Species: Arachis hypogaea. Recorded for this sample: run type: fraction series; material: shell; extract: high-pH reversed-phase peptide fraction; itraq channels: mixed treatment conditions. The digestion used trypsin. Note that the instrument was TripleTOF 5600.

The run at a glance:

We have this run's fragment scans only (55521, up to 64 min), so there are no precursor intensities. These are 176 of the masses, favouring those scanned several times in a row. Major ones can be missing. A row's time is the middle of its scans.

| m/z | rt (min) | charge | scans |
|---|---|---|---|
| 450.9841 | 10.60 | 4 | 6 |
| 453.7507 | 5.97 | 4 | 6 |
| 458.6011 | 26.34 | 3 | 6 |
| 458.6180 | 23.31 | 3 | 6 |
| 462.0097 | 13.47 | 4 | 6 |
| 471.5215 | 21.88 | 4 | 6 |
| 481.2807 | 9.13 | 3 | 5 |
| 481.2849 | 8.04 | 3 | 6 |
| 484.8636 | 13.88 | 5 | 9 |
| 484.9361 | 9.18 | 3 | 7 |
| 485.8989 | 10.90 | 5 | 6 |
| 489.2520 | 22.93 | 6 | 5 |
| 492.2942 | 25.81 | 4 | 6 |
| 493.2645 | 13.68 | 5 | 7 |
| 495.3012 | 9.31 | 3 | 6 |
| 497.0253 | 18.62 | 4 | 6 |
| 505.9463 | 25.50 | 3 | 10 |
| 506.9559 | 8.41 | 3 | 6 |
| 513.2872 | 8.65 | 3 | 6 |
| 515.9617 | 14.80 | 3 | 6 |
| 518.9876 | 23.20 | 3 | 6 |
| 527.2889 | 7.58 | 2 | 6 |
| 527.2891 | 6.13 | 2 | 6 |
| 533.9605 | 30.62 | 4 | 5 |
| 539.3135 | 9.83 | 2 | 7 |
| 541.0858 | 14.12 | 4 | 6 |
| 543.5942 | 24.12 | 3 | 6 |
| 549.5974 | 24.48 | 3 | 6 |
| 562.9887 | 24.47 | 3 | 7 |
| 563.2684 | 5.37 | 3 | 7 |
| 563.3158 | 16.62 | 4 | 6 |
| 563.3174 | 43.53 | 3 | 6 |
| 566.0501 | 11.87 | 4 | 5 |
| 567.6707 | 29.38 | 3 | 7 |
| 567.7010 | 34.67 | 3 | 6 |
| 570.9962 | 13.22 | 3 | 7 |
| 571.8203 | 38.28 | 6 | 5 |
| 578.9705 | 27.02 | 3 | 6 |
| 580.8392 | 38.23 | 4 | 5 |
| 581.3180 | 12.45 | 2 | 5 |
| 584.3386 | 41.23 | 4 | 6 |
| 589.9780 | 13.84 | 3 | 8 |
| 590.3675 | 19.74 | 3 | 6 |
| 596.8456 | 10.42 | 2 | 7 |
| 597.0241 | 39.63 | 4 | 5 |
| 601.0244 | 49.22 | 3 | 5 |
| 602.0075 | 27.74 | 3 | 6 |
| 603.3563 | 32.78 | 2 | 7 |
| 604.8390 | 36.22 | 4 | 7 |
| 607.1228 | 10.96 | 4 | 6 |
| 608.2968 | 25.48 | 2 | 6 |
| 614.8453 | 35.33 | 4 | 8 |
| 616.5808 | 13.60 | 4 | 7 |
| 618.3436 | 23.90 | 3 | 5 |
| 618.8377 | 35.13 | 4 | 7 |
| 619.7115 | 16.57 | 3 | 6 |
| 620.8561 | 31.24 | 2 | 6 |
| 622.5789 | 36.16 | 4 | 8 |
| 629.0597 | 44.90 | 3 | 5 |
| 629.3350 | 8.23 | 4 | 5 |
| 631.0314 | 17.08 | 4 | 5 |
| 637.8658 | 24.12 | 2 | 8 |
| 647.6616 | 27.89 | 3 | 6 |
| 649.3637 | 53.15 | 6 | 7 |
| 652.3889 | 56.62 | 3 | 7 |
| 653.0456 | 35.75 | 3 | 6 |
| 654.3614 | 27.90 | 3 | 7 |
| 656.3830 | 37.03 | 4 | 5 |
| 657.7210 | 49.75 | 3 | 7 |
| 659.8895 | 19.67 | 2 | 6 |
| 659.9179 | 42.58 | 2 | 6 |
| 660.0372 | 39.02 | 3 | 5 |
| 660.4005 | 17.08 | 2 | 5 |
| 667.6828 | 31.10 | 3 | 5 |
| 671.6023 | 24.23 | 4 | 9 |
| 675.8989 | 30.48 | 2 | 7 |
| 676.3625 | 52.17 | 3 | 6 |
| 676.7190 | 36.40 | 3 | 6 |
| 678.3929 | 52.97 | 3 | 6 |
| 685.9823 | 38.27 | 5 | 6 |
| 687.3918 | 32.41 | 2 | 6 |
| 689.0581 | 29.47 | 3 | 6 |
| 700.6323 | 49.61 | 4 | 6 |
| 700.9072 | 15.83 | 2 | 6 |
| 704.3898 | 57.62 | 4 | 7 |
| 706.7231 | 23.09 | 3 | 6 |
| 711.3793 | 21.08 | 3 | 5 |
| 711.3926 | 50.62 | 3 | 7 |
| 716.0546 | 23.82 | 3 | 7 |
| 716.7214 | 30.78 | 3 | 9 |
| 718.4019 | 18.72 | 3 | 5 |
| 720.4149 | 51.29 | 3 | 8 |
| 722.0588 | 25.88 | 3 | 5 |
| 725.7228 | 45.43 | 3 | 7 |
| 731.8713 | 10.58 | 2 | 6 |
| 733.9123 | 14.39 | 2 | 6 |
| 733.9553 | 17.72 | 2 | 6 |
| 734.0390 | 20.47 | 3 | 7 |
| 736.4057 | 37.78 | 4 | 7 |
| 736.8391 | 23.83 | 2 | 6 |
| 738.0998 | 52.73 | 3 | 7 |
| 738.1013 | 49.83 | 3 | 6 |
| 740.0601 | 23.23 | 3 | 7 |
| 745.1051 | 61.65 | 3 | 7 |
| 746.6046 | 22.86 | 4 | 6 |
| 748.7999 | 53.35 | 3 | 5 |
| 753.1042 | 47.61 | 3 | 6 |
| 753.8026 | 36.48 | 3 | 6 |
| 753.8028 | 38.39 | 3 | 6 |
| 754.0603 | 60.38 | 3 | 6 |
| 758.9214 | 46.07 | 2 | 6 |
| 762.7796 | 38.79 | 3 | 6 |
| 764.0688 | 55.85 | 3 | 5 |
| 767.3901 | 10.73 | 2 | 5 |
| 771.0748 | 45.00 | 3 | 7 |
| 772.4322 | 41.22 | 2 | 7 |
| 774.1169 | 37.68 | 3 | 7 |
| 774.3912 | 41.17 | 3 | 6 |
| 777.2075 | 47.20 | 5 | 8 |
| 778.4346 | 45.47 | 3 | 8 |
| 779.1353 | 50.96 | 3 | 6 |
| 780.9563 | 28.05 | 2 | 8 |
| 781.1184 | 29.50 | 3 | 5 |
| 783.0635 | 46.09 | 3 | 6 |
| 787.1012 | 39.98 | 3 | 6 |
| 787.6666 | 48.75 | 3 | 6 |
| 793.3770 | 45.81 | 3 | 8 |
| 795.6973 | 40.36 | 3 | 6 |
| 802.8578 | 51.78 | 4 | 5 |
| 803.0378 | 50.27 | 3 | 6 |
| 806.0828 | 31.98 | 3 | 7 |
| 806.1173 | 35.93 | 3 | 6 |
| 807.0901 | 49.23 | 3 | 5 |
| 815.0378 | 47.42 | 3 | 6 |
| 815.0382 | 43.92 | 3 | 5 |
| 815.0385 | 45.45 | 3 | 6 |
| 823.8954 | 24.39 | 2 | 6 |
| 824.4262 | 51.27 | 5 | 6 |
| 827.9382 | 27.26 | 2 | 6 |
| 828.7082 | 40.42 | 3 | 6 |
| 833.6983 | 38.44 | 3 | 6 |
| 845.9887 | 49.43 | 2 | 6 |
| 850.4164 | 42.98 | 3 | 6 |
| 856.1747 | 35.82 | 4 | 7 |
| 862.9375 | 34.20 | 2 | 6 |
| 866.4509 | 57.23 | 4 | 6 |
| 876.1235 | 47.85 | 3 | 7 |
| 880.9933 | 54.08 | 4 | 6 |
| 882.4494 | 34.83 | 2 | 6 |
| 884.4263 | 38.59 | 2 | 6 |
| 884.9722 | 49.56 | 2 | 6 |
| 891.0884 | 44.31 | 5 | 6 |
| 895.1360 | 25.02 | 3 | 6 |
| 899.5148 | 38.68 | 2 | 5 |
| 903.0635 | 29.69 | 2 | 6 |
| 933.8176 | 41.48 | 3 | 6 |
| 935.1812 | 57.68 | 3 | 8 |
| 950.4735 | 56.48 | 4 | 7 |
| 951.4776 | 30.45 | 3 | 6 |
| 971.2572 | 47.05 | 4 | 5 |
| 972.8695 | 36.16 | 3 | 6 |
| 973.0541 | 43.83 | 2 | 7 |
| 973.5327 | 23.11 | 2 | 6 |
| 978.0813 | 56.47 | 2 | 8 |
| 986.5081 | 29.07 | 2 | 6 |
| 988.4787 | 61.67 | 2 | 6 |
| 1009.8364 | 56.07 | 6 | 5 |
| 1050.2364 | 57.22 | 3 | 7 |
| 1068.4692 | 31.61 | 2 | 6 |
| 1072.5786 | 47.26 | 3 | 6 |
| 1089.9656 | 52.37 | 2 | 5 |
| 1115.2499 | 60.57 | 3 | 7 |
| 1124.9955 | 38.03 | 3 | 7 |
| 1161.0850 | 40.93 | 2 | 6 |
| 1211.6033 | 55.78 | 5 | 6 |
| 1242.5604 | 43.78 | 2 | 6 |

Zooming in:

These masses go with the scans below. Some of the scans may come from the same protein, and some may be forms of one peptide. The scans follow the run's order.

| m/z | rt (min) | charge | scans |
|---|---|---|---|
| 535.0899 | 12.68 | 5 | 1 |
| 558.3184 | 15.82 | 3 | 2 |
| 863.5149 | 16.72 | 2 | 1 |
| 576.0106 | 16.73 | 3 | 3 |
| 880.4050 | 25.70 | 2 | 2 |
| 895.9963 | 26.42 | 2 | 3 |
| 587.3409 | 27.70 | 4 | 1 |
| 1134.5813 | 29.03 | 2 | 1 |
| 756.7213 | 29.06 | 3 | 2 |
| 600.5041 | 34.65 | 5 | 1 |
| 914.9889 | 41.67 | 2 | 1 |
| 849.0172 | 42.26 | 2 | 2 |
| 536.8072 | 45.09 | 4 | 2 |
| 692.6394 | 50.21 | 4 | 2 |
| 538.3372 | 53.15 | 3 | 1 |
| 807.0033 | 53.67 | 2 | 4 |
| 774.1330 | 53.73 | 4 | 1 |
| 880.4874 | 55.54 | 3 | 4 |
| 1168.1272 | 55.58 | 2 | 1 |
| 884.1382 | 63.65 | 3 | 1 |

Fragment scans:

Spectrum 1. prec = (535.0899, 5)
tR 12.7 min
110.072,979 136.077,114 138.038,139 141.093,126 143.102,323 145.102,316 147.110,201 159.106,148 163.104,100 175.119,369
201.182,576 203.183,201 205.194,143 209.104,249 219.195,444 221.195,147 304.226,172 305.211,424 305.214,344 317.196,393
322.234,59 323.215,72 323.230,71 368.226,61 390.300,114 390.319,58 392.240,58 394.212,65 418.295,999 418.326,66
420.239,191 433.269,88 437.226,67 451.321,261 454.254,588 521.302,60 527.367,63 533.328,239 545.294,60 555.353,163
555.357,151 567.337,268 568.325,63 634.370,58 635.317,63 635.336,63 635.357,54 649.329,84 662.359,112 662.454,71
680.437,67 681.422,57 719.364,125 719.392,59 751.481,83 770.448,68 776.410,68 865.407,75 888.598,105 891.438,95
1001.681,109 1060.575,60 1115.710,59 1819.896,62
Peak identities:
175.119 → y1 +R
317.196 → y3 +AA
454.254 → y4 +H
567.337 → y5 +I
418.295 → b1 +[iTRAQ8plex]-L
555.357 → b2 +H
545.294 → b9³⁺
437.226 → y4-NH3
390.300 → a1
527.367 → a2
110.072 → imm H
305.214 → intact tag
ID: [iTRAQ8plex]-LHVDSK[iTRAQ8plex]DDDGETALIHAAR
Est. probability: 0.90
Alternative assignments: -
Probable co-eluting peptide: [iTRAQ8plex]-IDENDQNLARPLK[iTRAQ8plex] [z=4] - y1 451.321, b2 533.328, b4 776.410, y5 888.598, b5 891.438, y6 1001.681

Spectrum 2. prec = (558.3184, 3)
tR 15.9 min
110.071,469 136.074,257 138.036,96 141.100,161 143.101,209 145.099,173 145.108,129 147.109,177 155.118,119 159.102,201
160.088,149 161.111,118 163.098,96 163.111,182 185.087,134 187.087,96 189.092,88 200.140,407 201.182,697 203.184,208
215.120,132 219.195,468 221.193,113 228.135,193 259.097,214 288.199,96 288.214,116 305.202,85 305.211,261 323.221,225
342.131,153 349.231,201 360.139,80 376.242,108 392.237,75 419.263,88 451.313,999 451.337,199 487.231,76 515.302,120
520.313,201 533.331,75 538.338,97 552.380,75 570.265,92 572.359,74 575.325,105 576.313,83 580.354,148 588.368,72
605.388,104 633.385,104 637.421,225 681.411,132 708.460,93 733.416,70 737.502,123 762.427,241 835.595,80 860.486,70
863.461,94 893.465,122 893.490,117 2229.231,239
Peak identities:
451.313 → y1 +K[iTRAQ8plex]
580.354 → y2 +E
681.411 → y3 +T
392.237 → b1 +[iTRAQ8plex]-S
520.313 → b3 +AG
633.385 → b4 +I
762.427 → b5 +E
893.465 → b6 +M
893.490 → y5-H2O
605.388 → a4
305.211 → intact tag
ID: [iTRAQ8plex]-SAGIEMVTEK[iTRAQ8plex]
Est. probability: 0.99
Alternative assignments: -

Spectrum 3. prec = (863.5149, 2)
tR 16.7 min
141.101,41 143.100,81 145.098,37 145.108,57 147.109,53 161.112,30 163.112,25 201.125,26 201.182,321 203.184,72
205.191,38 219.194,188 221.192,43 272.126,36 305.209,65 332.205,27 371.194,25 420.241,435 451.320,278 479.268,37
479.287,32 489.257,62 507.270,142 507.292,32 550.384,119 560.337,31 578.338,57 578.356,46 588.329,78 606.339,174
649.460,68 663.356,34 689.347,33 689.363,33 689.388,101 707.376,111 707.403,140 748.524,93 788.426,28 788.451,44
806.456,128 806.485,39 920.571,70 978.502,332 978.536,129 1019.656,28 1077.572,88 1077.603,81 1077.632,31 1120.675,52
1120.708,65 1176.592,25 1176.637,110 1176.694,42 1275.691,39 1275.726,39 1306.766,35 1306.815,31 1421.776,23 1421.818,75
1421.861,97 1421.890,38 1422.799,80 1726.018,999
Peak identities:
451.320 → y1 +K[iTRAQ8plex]
550.384 → y2 +V
649.460 → y3 +V
748.524 → y4 +V
920.571 → y6 +GD
1019.656 → y7 +V
1120.675 → y8 +T
1306.766 → y10 +SV
420.241 → b1 +[iTRAQ8plex]-D
507.270 → b2 +S
606.339 → b3 +V
707.376 → b4 +T
806.456 → b5 +V
978.502 → b7 +GD
1077.572 → b8 +V
1176.637 → b9 +V
1275.726 → b10 +V
489.257 → b2-H2O
588.329 → b3-H2O
689.388 → b4-H2O
788.451 → b5-H2O
479.268 → a2
578.338 → a3
1726.018 → precursor
201.125 → VT internal
272.126 → VGD internal
371.194 → VGDV internal
ID: [iTRAQ8plex]-DSVTVGDVVVK[iTRAQ8plex]
Est. probability: 0.99
Alternative assignments: -

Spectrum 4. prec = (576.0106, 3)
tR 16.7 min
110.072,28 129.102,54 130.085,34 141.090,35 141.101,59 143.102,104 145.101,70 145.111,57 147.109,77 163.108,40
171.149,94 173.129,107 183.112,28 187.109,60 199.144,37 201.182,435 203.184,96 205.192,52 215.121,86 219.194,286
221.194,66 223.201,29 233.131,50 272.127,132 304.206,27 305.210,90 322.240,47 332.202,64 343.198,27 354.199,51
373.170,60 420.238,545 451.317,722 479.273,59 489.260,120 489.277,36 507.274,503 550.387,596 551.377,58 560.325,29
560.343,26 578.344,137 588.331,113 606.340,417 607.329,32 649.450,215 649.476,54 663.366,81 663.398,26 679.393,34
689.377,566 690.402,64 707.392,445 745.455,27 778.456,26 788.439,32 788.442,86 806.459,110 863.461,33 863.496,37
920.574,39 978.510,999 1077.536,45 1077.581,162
Same neutral mass as scan 3, at another charge and at about the same time. Shared peaks include scan 3's b4, b5, b7, b8, y1, y2, y3 and y6.
Peak identities:
451.317 → y1 +K[iTRAQ8plex]
550.387 → y2 +V
649.450 → y3 +V
920.574 → y6 +GDV
420.238 → b1 +[iTRAQ8plex]-D
507.274 → b2 +S
606.340 → b3 +V
707.392 → b4 +T
806.459 → b5 +V
863.461 → b6 +G
978.510 → b7 +D
1077.581 → b8 +V
489.260 → b2-H2O
588.331 → b3-H2O
689.377 → b4-H2O
788.442 → b5-H2O
479.273 → a2
578.344 → a3
679.393 → a4
171.149 → VV-CO internal
187.109 → SV internal
199.144 → VV internal
373.170 → TVGD internal
ID: [iTRAQ8plex]-DSVTVGDVVVK[iTRAQ8plex]
Est. probability: 0.99
Alternative assignments: -

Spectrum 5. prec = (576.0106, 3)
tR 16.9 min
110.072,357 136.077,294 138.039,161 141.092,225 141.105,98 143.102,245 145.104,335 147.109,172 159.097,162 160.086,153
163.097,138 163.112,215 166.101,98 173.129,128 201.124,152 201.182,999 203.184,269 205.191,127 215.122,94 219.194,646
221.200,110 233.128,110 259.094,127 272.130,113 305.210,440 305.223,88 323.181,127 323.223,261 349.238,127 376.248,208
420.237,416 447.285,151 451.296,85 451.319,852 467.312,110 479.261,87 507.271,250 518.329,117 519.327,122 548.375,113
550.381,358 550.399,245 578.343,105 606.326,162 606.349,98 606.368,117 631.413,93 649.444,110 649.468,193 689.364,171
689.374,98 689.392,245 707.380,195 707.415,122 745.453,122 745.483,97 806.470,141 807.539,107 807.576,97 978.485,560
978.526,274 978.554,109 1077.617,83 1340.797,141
The same precursor as scan 4 and at about the same time. Recurring here: scan 4's b1, b2, b3, b4, b5, y1, y2 and y3.
Peak identities:
451.319 → y1 +K[iTRAQ8plex]
550.381 → y2 +V
649.444 → y3 +V
420.237 → b1 +[iTRAQ8plex]-D
507.271 → b2 +S
606.349 → b3 +V
707.380 → b4 +T
806.470 → b5 +V
978.485 → b7 +GD
689.374 → b4-H2O
578.343 → a3
305.210 → intact tag
ID: [iTRAQ8plex]-DSVTVGDVVVK[iTRAQ8plex]
Est. probability: 0.99
Alternative assignments: -

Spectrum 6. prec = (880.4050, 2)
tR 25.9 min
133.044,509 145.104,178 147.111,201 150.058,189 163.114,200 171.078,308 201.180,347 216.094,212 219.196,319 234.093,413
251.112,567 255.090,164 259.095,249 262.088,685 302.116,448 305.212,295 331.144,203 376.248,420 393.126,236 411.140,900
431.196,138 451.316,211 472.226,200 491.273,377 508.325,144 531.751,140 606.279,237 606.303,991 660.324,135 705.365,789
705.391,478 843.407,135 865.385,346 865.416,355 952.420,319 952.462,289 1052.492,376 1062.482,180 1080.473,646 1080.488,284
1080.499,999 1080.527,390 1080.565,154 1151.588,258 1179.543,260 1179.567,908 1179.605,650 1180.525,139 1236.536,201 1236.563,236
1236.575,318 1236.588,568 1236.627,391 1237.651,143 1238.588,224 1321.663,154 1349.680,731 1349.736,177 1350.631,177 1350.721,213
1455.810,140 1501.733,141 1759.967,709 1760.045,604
Peak identities:
150.058 → y1 +M
411.140 → y3 +C[Carbamidomethyl]T
376.248 → b1 +[iTRAQ8plex]-A
491.273 → b2 +D
606.303 → b3 +D
705.365 → b4 +V
865.416 → b5 +C[Carbamidomethyl]
952.420 → b6 +S
1080.488 → b7 +Q
1179.567 → b8 +V
1236.588 → b9 +G
1349.680 → b10 +L
393.126 → y3-H2O
1062.482 → b7-H2O
1052.492 → a7
1321.663 → a10
331.144 → GLC[Carbamidomethyl] internal
133.044 → imm C(cam)
305.212 → intact tag
ID: [iTRAQ8plex]-ADDVC[Carbamidomethyl]SQVGLC[Carbamidomethyl]TM
Est. probability: 0.99
Alternative assignments: -

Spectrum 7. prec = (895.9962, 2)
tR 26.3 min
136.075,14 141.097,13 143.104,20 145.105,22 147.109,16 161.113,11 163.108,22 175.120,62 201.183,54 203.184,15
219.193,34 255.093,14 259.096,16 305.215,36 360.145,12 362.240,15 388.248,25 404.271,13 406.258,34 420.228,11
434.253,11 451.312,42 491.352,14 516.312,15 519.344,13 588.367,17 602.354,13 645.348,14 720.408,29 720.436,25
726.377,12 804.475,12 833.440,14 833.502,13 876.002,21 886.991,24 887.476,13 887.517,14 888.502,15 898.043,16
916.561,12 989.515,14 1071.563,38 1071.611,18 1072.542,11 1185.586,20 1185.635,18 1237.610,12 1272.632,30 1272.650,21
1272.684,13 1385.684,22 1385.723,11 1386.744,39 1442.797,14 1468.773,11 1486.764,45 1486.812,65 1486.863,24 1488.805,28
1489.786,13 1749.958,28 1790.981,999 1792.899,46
Peak identities:
175.120 → y1 +R
516.312 → y4 +IID
645.348 → y5 +E
1071.563 → y9
1185.635 → y10 +N
1272.650 → y11 +S
1385.723 → y12 +I
406.258 → b1 +[iTRAQ8plex]-T
519.344 → b2 +I
720.408 → b4 +SN
588.367 → b3-H2O
491.352 → a2
886.991 → precursor-H2O²⁺
887.476 → precursor-NH3²⁺
1790.981 → precursor
ID: [iTRAQ8plex]-TISNPVTEEIIDR
Est. probability: 0.90
Alternative assignments: -

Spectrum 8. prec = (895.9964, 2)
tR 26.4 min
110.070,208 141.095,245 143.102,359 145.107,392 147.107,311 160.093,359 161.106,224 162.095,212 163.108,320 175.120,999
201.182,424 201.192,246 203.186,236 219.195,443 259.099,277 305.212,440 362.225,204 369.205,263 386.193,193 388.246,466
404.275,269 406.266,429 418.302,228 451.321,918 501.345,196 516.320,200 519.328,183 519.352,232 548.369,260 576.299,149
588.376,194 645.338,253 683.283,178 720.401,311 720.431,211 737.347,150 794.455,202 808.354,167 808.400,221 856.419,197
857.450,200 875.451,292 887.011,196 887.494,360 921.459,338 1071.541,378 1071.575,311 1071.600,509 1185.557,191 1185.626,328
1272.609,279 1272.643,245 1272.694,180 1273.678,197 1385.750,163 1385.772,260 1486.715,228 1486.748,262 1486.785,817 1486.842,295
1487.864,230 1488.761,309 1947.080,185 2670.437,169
Same precursor as scan 7 and at about the same time. Shared peaks include that scan's b1, b2, y1, y4, y9, y10, y11 and y12.
Peak identities:
175.120 → y1 +R
516.320 → y4 +IID
875.451 → y7 +TEE
1071.575 → y9 +PV
1185.626 → y10 +N
1272.643 → y11 +S
1385.750 → y12 +I
406.266 → b1 +[iTRAQ8plex]-T
519.352 → b2 +I
720.431 → b4 +SN
857.450 → y7-H2O
501.345 → b2-H2O
588.376 → b3-H2O
887.011 → precursor-H2O²⁺
887.494 → precursor-NH3²⁺
ID: [iTRAQ8plex]-TISNPVTEEIIDR
Est. probability: 0.99
Alternative assignments: -

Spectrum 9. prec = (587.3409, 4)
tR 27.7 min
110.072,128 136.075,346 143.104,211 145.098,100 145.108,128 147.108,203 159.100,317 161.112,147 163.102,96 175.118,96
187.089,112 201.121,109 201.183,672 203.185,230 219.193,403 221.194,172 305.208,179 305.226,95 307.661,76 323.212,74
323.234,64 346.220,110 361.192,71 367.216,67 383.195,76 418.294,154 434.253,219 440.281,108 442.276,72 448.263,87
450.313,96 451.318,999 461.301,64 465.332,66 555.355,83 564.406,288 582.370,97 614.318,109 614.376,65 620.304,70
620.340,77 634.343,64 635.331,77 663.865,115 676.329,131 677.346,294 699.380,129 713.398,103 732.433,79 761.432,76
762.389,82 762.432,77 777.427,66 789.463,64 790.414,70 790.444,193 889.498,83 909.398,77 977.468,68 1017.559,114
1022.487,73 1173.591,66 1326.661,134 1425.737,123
Peak identities:
451.318 → y1 +K[iTRAQ8plex]
564.406 → y2 +L
461.301 → y5²⁺ +PFI
418.294 → b1 +[iTRAQ8plex]-I
555.355 → b2 +H
635.331 → b7²⁺
1326.661 → b8 +G
1425.737 → b9 +V
110.072 → imm H
305.208 → intact tag
ID: [iTRAQ8plex]-IHNERWEGVPFILK[iTRAQ8plex]
Est. probability: 0.99
Alternative assignments: -

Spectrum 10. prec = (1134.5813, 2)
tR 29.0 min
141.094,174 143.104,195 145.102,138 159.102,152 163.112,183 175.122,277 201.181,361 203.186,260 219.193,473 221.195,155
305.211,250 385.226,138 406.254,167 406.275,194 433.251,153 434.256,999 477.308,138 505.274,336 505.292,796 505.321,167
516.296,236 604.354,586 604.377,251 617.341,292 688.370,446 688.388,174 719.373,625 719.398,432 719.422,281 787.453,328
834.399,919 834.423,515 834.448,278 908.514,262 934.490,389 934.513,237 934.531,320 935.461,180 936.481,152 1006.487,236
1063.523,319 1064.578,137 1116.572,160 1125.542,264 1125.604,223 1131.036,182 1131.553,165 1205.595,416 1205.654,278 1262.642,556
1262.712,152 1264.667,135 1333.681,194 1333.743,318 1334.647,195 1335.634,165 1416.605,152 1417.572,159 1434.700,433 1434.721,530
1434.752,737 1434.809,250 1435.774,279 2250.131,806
Peak identities:
175.122 → y1 +R
516.296 → y4 +NNL
617.341 → y5 +T
688.370 → y6 +A
787.453 → y7 +V
934.513 → y8 +F
1262.642 → y12
1333.681 → y13 +A
1434.721 → y14 +T
434.256 → b1 +[iTRAQ8plex]-E
505.292 → b2 +A
604.354 → b3 +V
719.398 → b4 +D
834.423 → b5 +D
935.461 → b6 +T
1006.487 → b7 +A
1063.523 → b8 +G
1205.595 → b10 +AA
1334.647 → b11 +E
385.226 → y3-NH3
1116.572 → y10-H2O
406.254 → a1
305.211 → intact tag
ID: [iTRAQ8plex]-EAVDDTAGAAEFVATNNLR
Est. probability: 0.99
Alternative assignments: -

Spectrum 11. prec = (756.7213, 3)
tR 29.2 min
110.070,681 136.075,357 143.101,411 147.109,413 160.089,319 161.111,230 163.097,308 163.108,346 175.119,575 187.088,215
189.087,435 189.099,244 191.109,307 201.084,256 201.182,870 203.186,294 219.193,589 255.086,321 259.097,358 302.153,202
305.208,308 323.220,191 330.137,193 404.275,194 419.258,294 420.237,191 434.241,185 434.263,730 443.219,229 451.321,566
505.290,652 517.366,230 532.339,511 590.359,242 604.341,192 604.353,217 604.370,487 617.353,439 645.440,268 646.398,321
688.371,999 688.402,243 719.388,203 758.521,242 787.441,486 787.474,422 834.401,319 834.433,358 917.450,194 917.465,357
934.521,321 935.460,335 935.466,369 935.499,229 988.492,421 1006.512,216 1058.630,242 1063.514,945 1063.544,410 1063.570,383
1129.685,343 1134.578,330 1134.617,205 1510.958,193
The same neutral mass as scan 10, in a different charge state and at about the same time. Shared peaks include scan 10's b3, b4, b6, b8, y1, y6, y7 and y8.
Peak identities:
175.119 → y1 +R
688.371 → y6
787.441 → y7 +V
934.521 → y8 +F
1063.544 → y9 +E
434.263 → b1 +[iTRAQ8plex]-E
505.290 → b2 +A
604.353 → b3 +V
719.388 → b4 +D
834.401 → b5 +D
935.460 → b6 +T
1006.512 → b7 +A
1063.514 → b8 +G
1134.578 → b9 +A
917.450 → b6-H2O
988.492 → b7-H2O
ID: [iTRAQ8plex]-EAVDDTAGAAEFVATNNLR
Est. probability: 0.99
Alternative assignments: -

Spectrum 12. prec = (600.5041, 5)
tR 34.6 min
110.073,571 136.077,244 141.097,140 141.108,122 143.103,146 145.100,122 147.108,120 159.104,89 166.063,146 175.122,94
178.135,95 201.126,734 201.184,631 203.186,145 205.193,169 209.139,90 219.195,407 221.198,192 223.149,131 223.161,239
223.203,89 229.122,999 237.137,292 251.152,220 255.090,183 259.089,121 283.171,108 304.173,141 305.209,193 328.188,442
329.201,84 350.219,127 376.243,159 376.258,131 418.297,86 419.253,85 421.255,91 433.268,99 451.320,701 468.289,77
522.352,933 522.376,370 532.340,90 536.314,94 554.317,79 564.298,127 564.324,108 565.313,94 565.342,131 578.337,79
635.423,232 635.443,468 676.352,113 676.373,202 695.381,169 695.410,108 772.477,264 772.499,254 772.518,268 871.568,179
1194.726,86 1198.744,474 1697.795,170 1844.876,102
Peak identities: no ion series assigned
ID: no confident match

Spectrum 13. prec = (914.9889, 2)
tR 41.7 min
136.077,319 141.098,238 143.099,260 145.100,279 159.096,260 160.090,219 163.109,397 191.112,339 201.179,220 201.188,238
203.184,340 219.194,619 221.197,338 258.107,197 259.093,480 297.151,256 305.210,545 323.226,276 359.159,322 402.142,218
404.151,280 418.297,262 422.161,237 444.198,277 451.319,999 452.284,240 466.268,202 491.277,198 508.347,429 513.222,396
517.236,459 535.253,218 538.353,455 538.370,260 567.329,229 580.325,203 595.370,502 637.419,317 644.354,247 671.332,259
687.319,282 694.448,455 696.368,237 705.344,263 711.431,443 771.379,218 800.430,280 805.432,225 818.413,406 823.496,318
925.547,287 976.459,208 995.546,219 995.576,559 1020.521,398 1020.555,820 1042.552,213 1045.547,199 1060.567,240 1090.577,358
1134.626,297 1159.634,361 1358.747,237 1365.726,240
Peak identities: no ion series assigned
ID: no reliable match

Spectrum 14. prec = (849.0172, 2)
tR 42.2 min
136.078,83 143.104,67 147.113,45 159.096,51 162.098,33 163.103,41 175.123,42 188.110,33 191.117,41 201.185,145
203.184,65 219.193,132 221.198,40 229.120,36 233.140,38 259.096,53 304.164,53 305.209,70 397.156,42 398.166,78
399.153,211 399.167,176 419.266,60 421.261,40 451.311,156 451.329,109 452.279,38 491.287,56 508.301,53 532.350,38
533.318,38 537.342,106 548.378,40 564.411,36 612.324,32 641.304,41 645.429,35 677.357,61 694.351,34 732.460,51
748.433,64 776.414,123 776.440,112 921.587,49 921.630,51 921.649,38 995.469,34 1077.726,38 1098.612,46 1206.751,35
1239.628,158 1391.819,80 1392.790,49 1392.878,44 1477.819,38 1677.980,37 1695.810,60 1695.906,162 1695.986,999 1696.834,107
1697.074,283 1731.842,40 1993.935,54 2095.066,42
Against scan 9, this peptide measures about 649.31 Da lighter. The peaks in common include that scan's y1 and y2. Moved by the same mass: that scan's b8 to 677.357 (b3 here), b9 to 776.414 (b4 here).
Peak identities:
451.311 → y1 +K[iTRAQ8plex]
564.411 → y2 +L
1206.751 → y8
491.287 → b1 +[iTRAQ8plex]-W
677.357 → b3 +EG
776.414 → b4 +V
305.209 → intact tag
ID: [iTRAQ8plex]-WEGVPFILK[iTRAQ8plex]
Est. probability: 0.85
Alternative assignments: -

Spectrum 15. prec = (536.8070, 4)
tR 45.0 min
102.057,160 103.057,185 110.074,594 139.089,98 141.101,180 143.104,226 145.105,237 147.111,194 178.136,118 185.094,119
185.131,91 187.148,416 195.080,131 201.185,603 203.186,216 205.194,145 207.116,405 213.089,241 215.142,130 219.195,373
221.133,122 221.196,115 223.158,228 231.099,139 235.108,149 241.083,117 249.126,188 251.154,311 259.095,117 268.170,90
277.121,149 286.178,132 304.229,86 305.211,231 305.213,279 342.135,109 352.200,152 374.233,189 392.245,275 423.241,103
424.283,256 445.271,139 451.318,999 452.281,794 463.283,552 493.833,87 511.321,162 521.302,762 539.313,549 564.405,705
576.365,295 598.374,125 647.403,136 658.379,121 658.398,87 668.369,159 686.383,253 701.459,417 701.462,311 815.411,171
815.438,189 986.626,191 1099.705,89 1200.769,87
Peak identities:
451.318 → y1 +K[iTRAQ8plex]
564.405 → y2 +L
701.462 → y3 +H
986.626 → y6 +ATL
1099.705 → y7 +I
1200.769 → y8 +T
452.281 → b1 +[iTRAQ8plex]-F
539.313 → b2 +S
686.383 → b3 +F
815.438 → b4 +E
521.302 → b2-H2O
668.369 → b3-H2O
424.283 → a1
511.321 → a2
658.379 → a3
286.178 → TIA internal
352.200 → TLH internal
110.074 → imm H
305.213 → intact tag
ID: [iTRAQ8plex]-FSFEETIATLHLK[iTRAQ8plex]
Est. probability: 0.90
Alternative assignments: -

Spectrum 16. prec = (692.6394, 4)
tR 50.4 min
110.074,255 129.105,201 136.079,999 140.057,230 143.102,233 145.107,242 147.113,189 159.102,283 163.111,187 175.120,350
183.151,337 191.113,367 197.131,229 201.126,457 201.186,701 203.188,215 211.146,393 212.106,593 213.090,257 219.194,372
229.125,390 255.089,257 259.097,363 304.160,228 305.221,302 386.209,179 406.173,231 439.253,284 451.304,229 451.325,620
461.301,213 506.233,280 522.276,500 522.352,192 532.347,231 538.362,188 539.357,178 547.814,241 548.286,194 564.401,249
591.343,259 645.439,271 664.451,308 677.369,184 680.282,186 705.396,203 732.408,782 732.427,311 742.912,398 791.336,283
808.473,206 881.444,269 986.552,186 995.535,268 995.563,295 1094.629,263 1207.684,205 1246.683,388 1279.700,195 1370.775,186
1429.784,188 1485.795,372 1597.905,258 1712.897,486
Peak identities:
451.325 → y1 +K[iTRAQ8plex]
664.451 → y3 +GR
995.535 → y6 +ESD
1094.629 → y7 +V
547.814 → y7²⁺
1207.684 → y8 +L
1370.775 → y9 +Y
742.912 → y10²⁺ +N
1597.905 → y11 +I
1712.897 → y12 +D
212.106 → b2 +NP
522.276 → b5 +NPV
732.408 → b7 +PI
677.369 → y9-NH3²⁺
406.173 → b4-NH3
506.233 → DINY internal
136.079 → imm Y
ID: NPNPVPIPLIDINYLVESDGRK[iTRAQ8plex]
Est. probability: 0.99
Alternative assignments: -

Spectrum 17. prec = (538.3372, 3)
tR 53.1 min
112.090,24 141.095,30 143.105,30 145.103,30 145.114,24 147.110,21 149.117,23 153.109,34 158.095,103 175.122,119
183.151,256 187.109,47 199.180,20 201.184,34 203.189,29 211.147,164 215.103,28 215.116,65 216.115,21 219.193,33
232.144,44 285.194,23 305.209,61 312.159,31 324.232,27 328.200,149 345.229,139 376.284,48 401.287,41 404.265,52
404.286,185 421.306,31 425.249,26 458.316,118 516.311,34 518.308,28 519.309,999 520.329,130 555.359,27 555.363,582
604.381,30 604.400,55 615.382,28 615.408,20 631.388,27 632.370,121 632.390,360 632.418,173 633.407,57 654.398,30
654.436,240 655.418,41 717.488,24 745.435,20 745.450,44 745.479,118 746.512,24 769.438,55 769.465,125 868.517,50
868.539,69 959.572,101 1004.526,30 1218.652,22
Peak identities:
175.122 → y1 +R
232.144 → y2 +G
345.229 → y3 +L
458.316 → y4 +I
555.363 → y5 +P
654.436 → y6 +V
769.465 → y7 +D
868.517 → y8 +V
404.286 → b1 +[iTRAQ8plex]-V
519.309 → b2 +D
632.390 → b3 +L
745.479 → b4 +I
959.572 → b6 +VD
158.095 → y1-NH3
215.116 → y2-NH3
328.200 → y3-NH3
376.284 → a1
604.400 → a3
717.488 → a4
183.151 → PI-CO internal
187.109 → VD-CO internal
211.147 → PI internal
215.103 → VD internal
312.159 → DVP internal
324.232 → PIL internal
ID: [iTRAQ8plex]-VDLIVDVPILGR
Est. probability: 0.99
Alternative assignments: -

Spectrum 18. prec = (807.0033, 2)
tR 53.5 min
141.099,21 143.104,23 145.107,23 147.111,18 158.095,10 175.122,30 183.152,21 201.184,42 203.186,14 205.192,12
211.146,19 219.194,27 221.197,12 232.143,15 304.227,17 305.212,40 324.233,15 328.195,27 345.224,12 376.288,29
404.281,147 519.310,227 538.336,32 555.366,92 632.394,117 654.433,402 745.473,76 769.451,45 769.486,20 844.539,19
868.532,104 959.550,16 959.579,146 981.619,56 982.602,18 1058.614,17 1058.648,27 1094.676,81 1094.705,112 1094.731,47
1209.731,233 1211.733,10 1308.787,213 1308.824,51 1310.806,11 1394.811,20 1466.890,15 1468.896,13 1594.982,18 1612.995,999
Same neutral mass as scan 17, at another charge and at about the same time. Shared peaks include scan 17's b6, y1, y2, y3, y5, y6, y7 and y8.
Peak identities:
175.122 → y1 +R
232.143 → y2 +G
345.224 → y3 +L
555.366 → y5 +PI
654.433 → y6 +V
769.451 → y7 +D
868.532 → y8 +V
981.619 → y9 +I
1094.705 → y10 +L
1209.731 → y11 +D
404.281 → b1 +[iTRAQ8plex]-V
519.310 → b2 +D
632.394 → b3 +L
745.473 → b4 +I
844.539 → b5 +V
959.579 → b6 +D
1058.648 → b7 +V
158.095 → y1-NH3
328.195 → y3-NH3
538.336 → y5-NH3
376.288 → a1
1612.995 → precursor
183.152 → PI-CO internal
211.146 → PI internal
324.233 → PIL internal
305.212 → intact tag
ID: [iTRAQ8plex]-VDLIVDVPILGR
Est. probability: 0.99
Alternative assignments: -

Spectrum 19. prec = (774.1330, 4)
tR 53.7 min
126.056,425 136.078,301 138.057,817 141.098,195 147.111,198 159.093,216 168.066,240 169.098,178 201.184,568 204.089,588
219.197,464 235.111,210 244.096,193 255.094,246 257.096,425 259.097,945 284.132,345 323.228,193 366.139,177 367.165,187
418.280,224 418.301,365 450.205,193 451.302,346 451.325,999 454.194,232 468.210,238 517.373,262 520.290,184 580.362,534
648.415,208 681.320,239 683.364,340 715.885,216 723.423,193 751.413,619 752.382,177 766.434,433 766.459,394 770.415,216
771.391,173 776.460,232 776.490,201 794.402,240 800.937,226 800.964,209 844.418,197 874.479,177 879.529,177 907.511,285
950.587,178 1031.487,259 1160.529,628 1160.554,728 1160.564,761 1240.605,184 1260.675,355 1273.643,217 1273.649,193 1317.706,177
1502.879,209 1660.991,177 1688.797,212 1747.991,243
Peak identities:
844.418 → y14²⁺
418.301 → b1 +[iTRAQ8plex]-I
517.373 → b2 +V
648.415 → b3 +M
776.460 → b4 +Q
907.511 → b5 +M
136.078 → imm Y
ID: [iTRAQ8plex]-IVMQMAEEAVYAQDRDPYTAFANR
Est. probability: 0.55
Alternative assignments: -

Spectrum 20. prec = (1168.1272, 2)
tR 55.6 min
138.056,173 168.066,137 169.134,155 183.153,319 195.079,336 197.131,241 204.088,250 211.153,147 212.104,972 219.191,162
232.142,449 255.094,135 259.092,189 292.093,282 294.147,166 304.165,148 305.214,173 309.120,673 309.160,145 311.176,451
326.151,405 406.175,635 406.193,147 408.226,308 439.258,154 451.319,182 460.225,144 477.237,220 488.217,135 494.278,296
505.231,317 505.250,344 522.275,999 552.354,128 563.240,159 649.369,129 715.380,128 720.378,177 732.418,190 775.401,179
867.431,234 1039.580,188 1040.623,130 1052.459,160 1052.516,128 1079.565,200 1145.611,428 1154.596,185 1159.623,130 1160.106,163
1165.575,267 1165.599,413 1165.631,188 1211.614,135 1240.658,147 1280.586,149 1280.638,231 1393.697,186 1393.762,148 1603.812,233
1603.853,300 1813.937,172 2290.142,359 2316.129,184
Relative to scan 16, the neutral mass is about 432.29 Da lighter. Shared peaks include scan 16's b2, b5 and b7. Moved by the same mass: scan 16's y6 to 563.240 (y5 here), y8 to 775.401 (y7 here).
Peak identities:
232.142 → y2 +GR
563.240 → y5 +ESD
775.401 → y7 +LV
1052.516 → y9 +NY
1165.575 → y10 +I
1280.638 → y11 +D
1393.697 → y12 +I
1603.812 → y14 +PL
1813.937 → y16 +PI
212.104 → b2 +NP
326.151 → b3 +N
522.275 → b5 +PV
732.418 → b7 +PI
195.079 → b2-NH3
309.120 → b3-NH3
406.175 → b4-NH3
505.231 → b5-NH3
715.380 → b7-NH3
494.278 → a5
1159.623 → precursor-NH3²⁺
169.134 → PV-CO internal
197.131 → PV internal
309.160 → PNP internal
408.226 → PNPV internal
439.258 → PLID internal
ID: NPNPVPIPLIDINYLVESDGR
Est. probability: 0.99
Alternative assignments: -

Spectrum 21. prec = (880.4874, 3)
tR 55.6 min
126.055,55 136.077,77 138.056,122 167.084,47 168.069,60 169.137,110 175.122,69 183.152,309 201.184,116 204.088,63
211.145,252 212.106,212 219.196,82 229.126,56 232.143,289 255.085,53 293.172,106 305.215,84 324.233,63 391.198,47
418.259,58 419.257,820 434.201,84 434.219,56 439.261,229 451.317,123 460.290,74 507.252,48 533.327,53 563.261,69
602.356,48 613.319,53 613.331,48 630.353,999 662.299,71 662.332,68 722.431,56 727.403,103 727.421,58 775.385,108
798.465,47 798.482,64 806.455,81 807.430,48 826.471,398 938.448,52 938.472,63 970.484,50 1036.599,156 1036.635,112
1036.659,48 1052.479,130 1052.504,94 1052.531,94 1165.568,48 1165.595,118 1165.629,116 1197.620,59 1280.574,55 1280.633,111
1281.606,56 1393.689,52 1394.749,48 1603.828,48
Against scan 20, the neutral mass is about 304.20 Da heavier. The peaks in common include scan 20's y2, y7, y9, y10, y11, y12 and y14. Moved by the same mass: scan 20's b3 to 630.353, b5 to 826.471, b7 to 1036.599.
Peak identities:
175.122 → y1 +R
232.143 → y2 +G
434.201 → y4 +SD
662.299 → y6 +VE
775.385 → y7 +L
938.448 → y8 +Y
1052.504 → y9 +N
1165.595 → y10 +I
1280.633 → y11 +D
1393.689 → y12 +I
1603.828 → y14 +PL
419.257 → b1 +[iTRAQ8plex]-N
630.353 → b3 +PN
727.403 → b4 +P
826.471 → b5 +V
1036.599 → b7 +PI
613.319 → b3-NH3
602.356 → a3
798.482 → a5
211.145 → PI internal
391.198 → INY internal
136.077 → imm Y
305.215 → intact tag
ID: [iTRAQ8plex]-NPNPVPIPLIDINYLVESDGR
Est. probability: 0.99
Alternative assignments: -

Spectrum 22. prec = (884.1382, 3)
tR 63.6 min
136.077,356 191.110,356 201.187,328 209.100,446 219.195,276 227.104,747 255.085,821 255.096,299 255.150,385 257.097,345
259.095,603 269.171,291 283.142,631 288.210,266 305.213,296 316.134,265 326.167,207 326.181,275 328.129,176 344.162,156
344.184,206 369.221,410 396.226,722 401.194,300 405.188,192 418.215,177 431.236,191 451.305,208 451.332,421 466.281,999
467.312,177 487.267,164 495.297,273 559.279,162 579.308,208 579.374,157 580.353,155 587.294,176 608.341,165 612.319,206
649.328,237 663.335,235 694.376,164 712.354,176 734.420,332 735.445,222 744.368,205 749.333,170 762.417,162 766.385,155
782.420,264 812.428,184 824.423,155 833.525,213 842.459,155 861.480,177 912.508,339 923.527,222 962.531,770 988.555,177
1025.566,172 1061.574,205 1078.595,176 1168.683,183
Peak identities:
369.221 → y3 +PPR
466.281 → y4 +P
694.376 → y6 +DI
912.508 → y8 +AF
1025.566 → y9 +I
649.328 → b4
762.417 → b5 +I
1061.574 → b8 +AEV
255.150 → y2-NH3
824.423 → y7-NH3
ID: [iTRAQ8plex]-TGEGIAEVC[Carbamidomethyl]LSGFIAFDIPPPR
Est. probability: 0.90
Alternative assignments: -

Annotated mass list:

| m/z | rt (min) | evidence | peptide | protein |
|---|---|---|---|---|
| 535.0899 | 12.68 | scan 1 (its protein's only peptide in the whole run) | [iTRAQ8plex]-LHVDSK[iTRAQ8plex]DDDGETALIHAAR | Serine/threonine-protein kinase BSK1-like TPR repeats domain-containing protein (A0A445CNZ8) (rests on one peptide) |
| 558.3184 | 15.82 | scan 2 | [iTRAQ8plex]-SAGIEMVTEK[iTRAQ8plex] | Aspartic proteinase (A0A444XJA2) |
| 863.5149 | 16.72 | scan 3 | [iTRAQ8plex]-DSVTVGDVVVK[iTRAQ8plex] | Aspartic proteinase (A0A444XJA2) |
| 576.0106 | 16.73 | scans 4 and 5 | [iTRAQ8plex]-DSVTVGDVVVK[iTRAQ8plex] | Aspartic proteinase (A0A444XJA2) |
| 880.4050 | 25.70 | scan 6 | [iTRAQ8plex]-ADDVC[Carbamidomethyl]SQVGLC[Carbamidomethyl]TM | Aspartic proteinase (A0A444XJA2) |
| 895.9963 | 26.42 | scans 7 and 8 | [iTRAQ8plex]-TISNPVTEEIIDR | Eukaryotic translation initiation factor 5B (A0A445BDH9) |
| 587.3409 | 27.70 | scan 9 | [iTRAQ8plex]-IHNERWEGVPFILK[iTRAQ8plex] | Glucose-6-phosphate 1-dehydrogenase (A0A445EUJ0) |
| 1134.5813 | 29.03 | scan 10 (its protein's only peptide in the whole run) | [iTRAQ8plex]-EAVDDTAGAAEFVATNNLR | Arogenate dehydratase (A0A445AAH7) (rests on one peptide) |
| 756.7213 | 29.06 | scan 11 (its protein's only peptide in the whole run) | [iTRAQ8plex]-EAVDDTAGAAEFVATNNLR | Arogenate dehydratase (A0A445AAH7) (rests on one peptide) |
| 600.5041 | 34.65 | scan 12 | not assigned | - |
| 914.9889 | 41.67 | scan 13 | not assigned | - |
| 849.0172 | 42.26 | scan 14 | [iTRAQ8plex]-WEGVPFILK[iTRAQ8plex] | Glucose-6-phosphate 1-dehydrogenase (A0A445EUJ0) |
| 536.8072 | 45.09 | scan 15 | [iTRAQ8plex]-FSFEETIATLHLK[iTRAQ8plex] | a variant or close relative of Water stress and hypersensitive response domain-containing protein (A0A445C427) |
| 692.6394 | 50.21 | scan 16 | NPNPVPIPLIDINYLVESDGRK[iTRAQ8plex] | Water stress and hypersensitive response domain-containing protein (A0A445C427) |
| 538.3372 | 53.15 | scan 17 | [iTRAQ8plex]-VDLIVDVPILGR | Water stress and hypersensitive response domain-containing protein (A0A445C427) |
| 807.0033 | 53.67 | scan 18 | [iTRAQ8plex]-VDLIVDVPILGR | Water stress and hypersensitive response domain-containing protein (A0A445C427) |
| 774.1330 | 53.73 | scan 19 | [iTRAQ8plex]-IVMQMAEEAVYAQDRDPYTAFANR (uncertain) | Zinc protease PQQL-like (A0A445A054), if the peptide is right |
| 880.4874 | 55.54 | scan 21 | [iTRAQ8plex]-NPNPVPIPLIDINYLVESDGR | Water stress and hypersensitive response domain-containing protein (A0A445C427) |
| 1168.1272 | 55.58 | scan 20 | NPNPVPIPLIDINYLVESDGR | Water stress and hypersensitive response domain-containing protein (A0A445C427) |
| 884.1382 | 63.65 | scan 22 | [iTRAQ8plex]-TGEGIAEVC[Carbamidomethyl]LSGFIAFDIPPPR | Aspartic proteinase (A0A444XJA2) |

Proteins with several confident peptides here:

- Scans 2, 3, 4, 5, 6 and 22: 4 peptides of Aspartic proteinase (Ahy_B09g096232, A0A444XJA2). These scans cover residues 160-170, 342-354, 360-369 and 456-477 of its 528 residues.
- Scans 9 and 14: 2 peptides of Glucose-6-phosphate 1-dehydrogenase (Ahy_A01g003929, A0A445EUJ0). These scans cover residues 317-330 of its 961 residues.
- Scans 15, 16, 17, 18, 20 and 21: 4 peptides of Water stress and hypersensitive response domain-containing protein (Ahy_A07g031510, A0A445C427) or of its close relatives.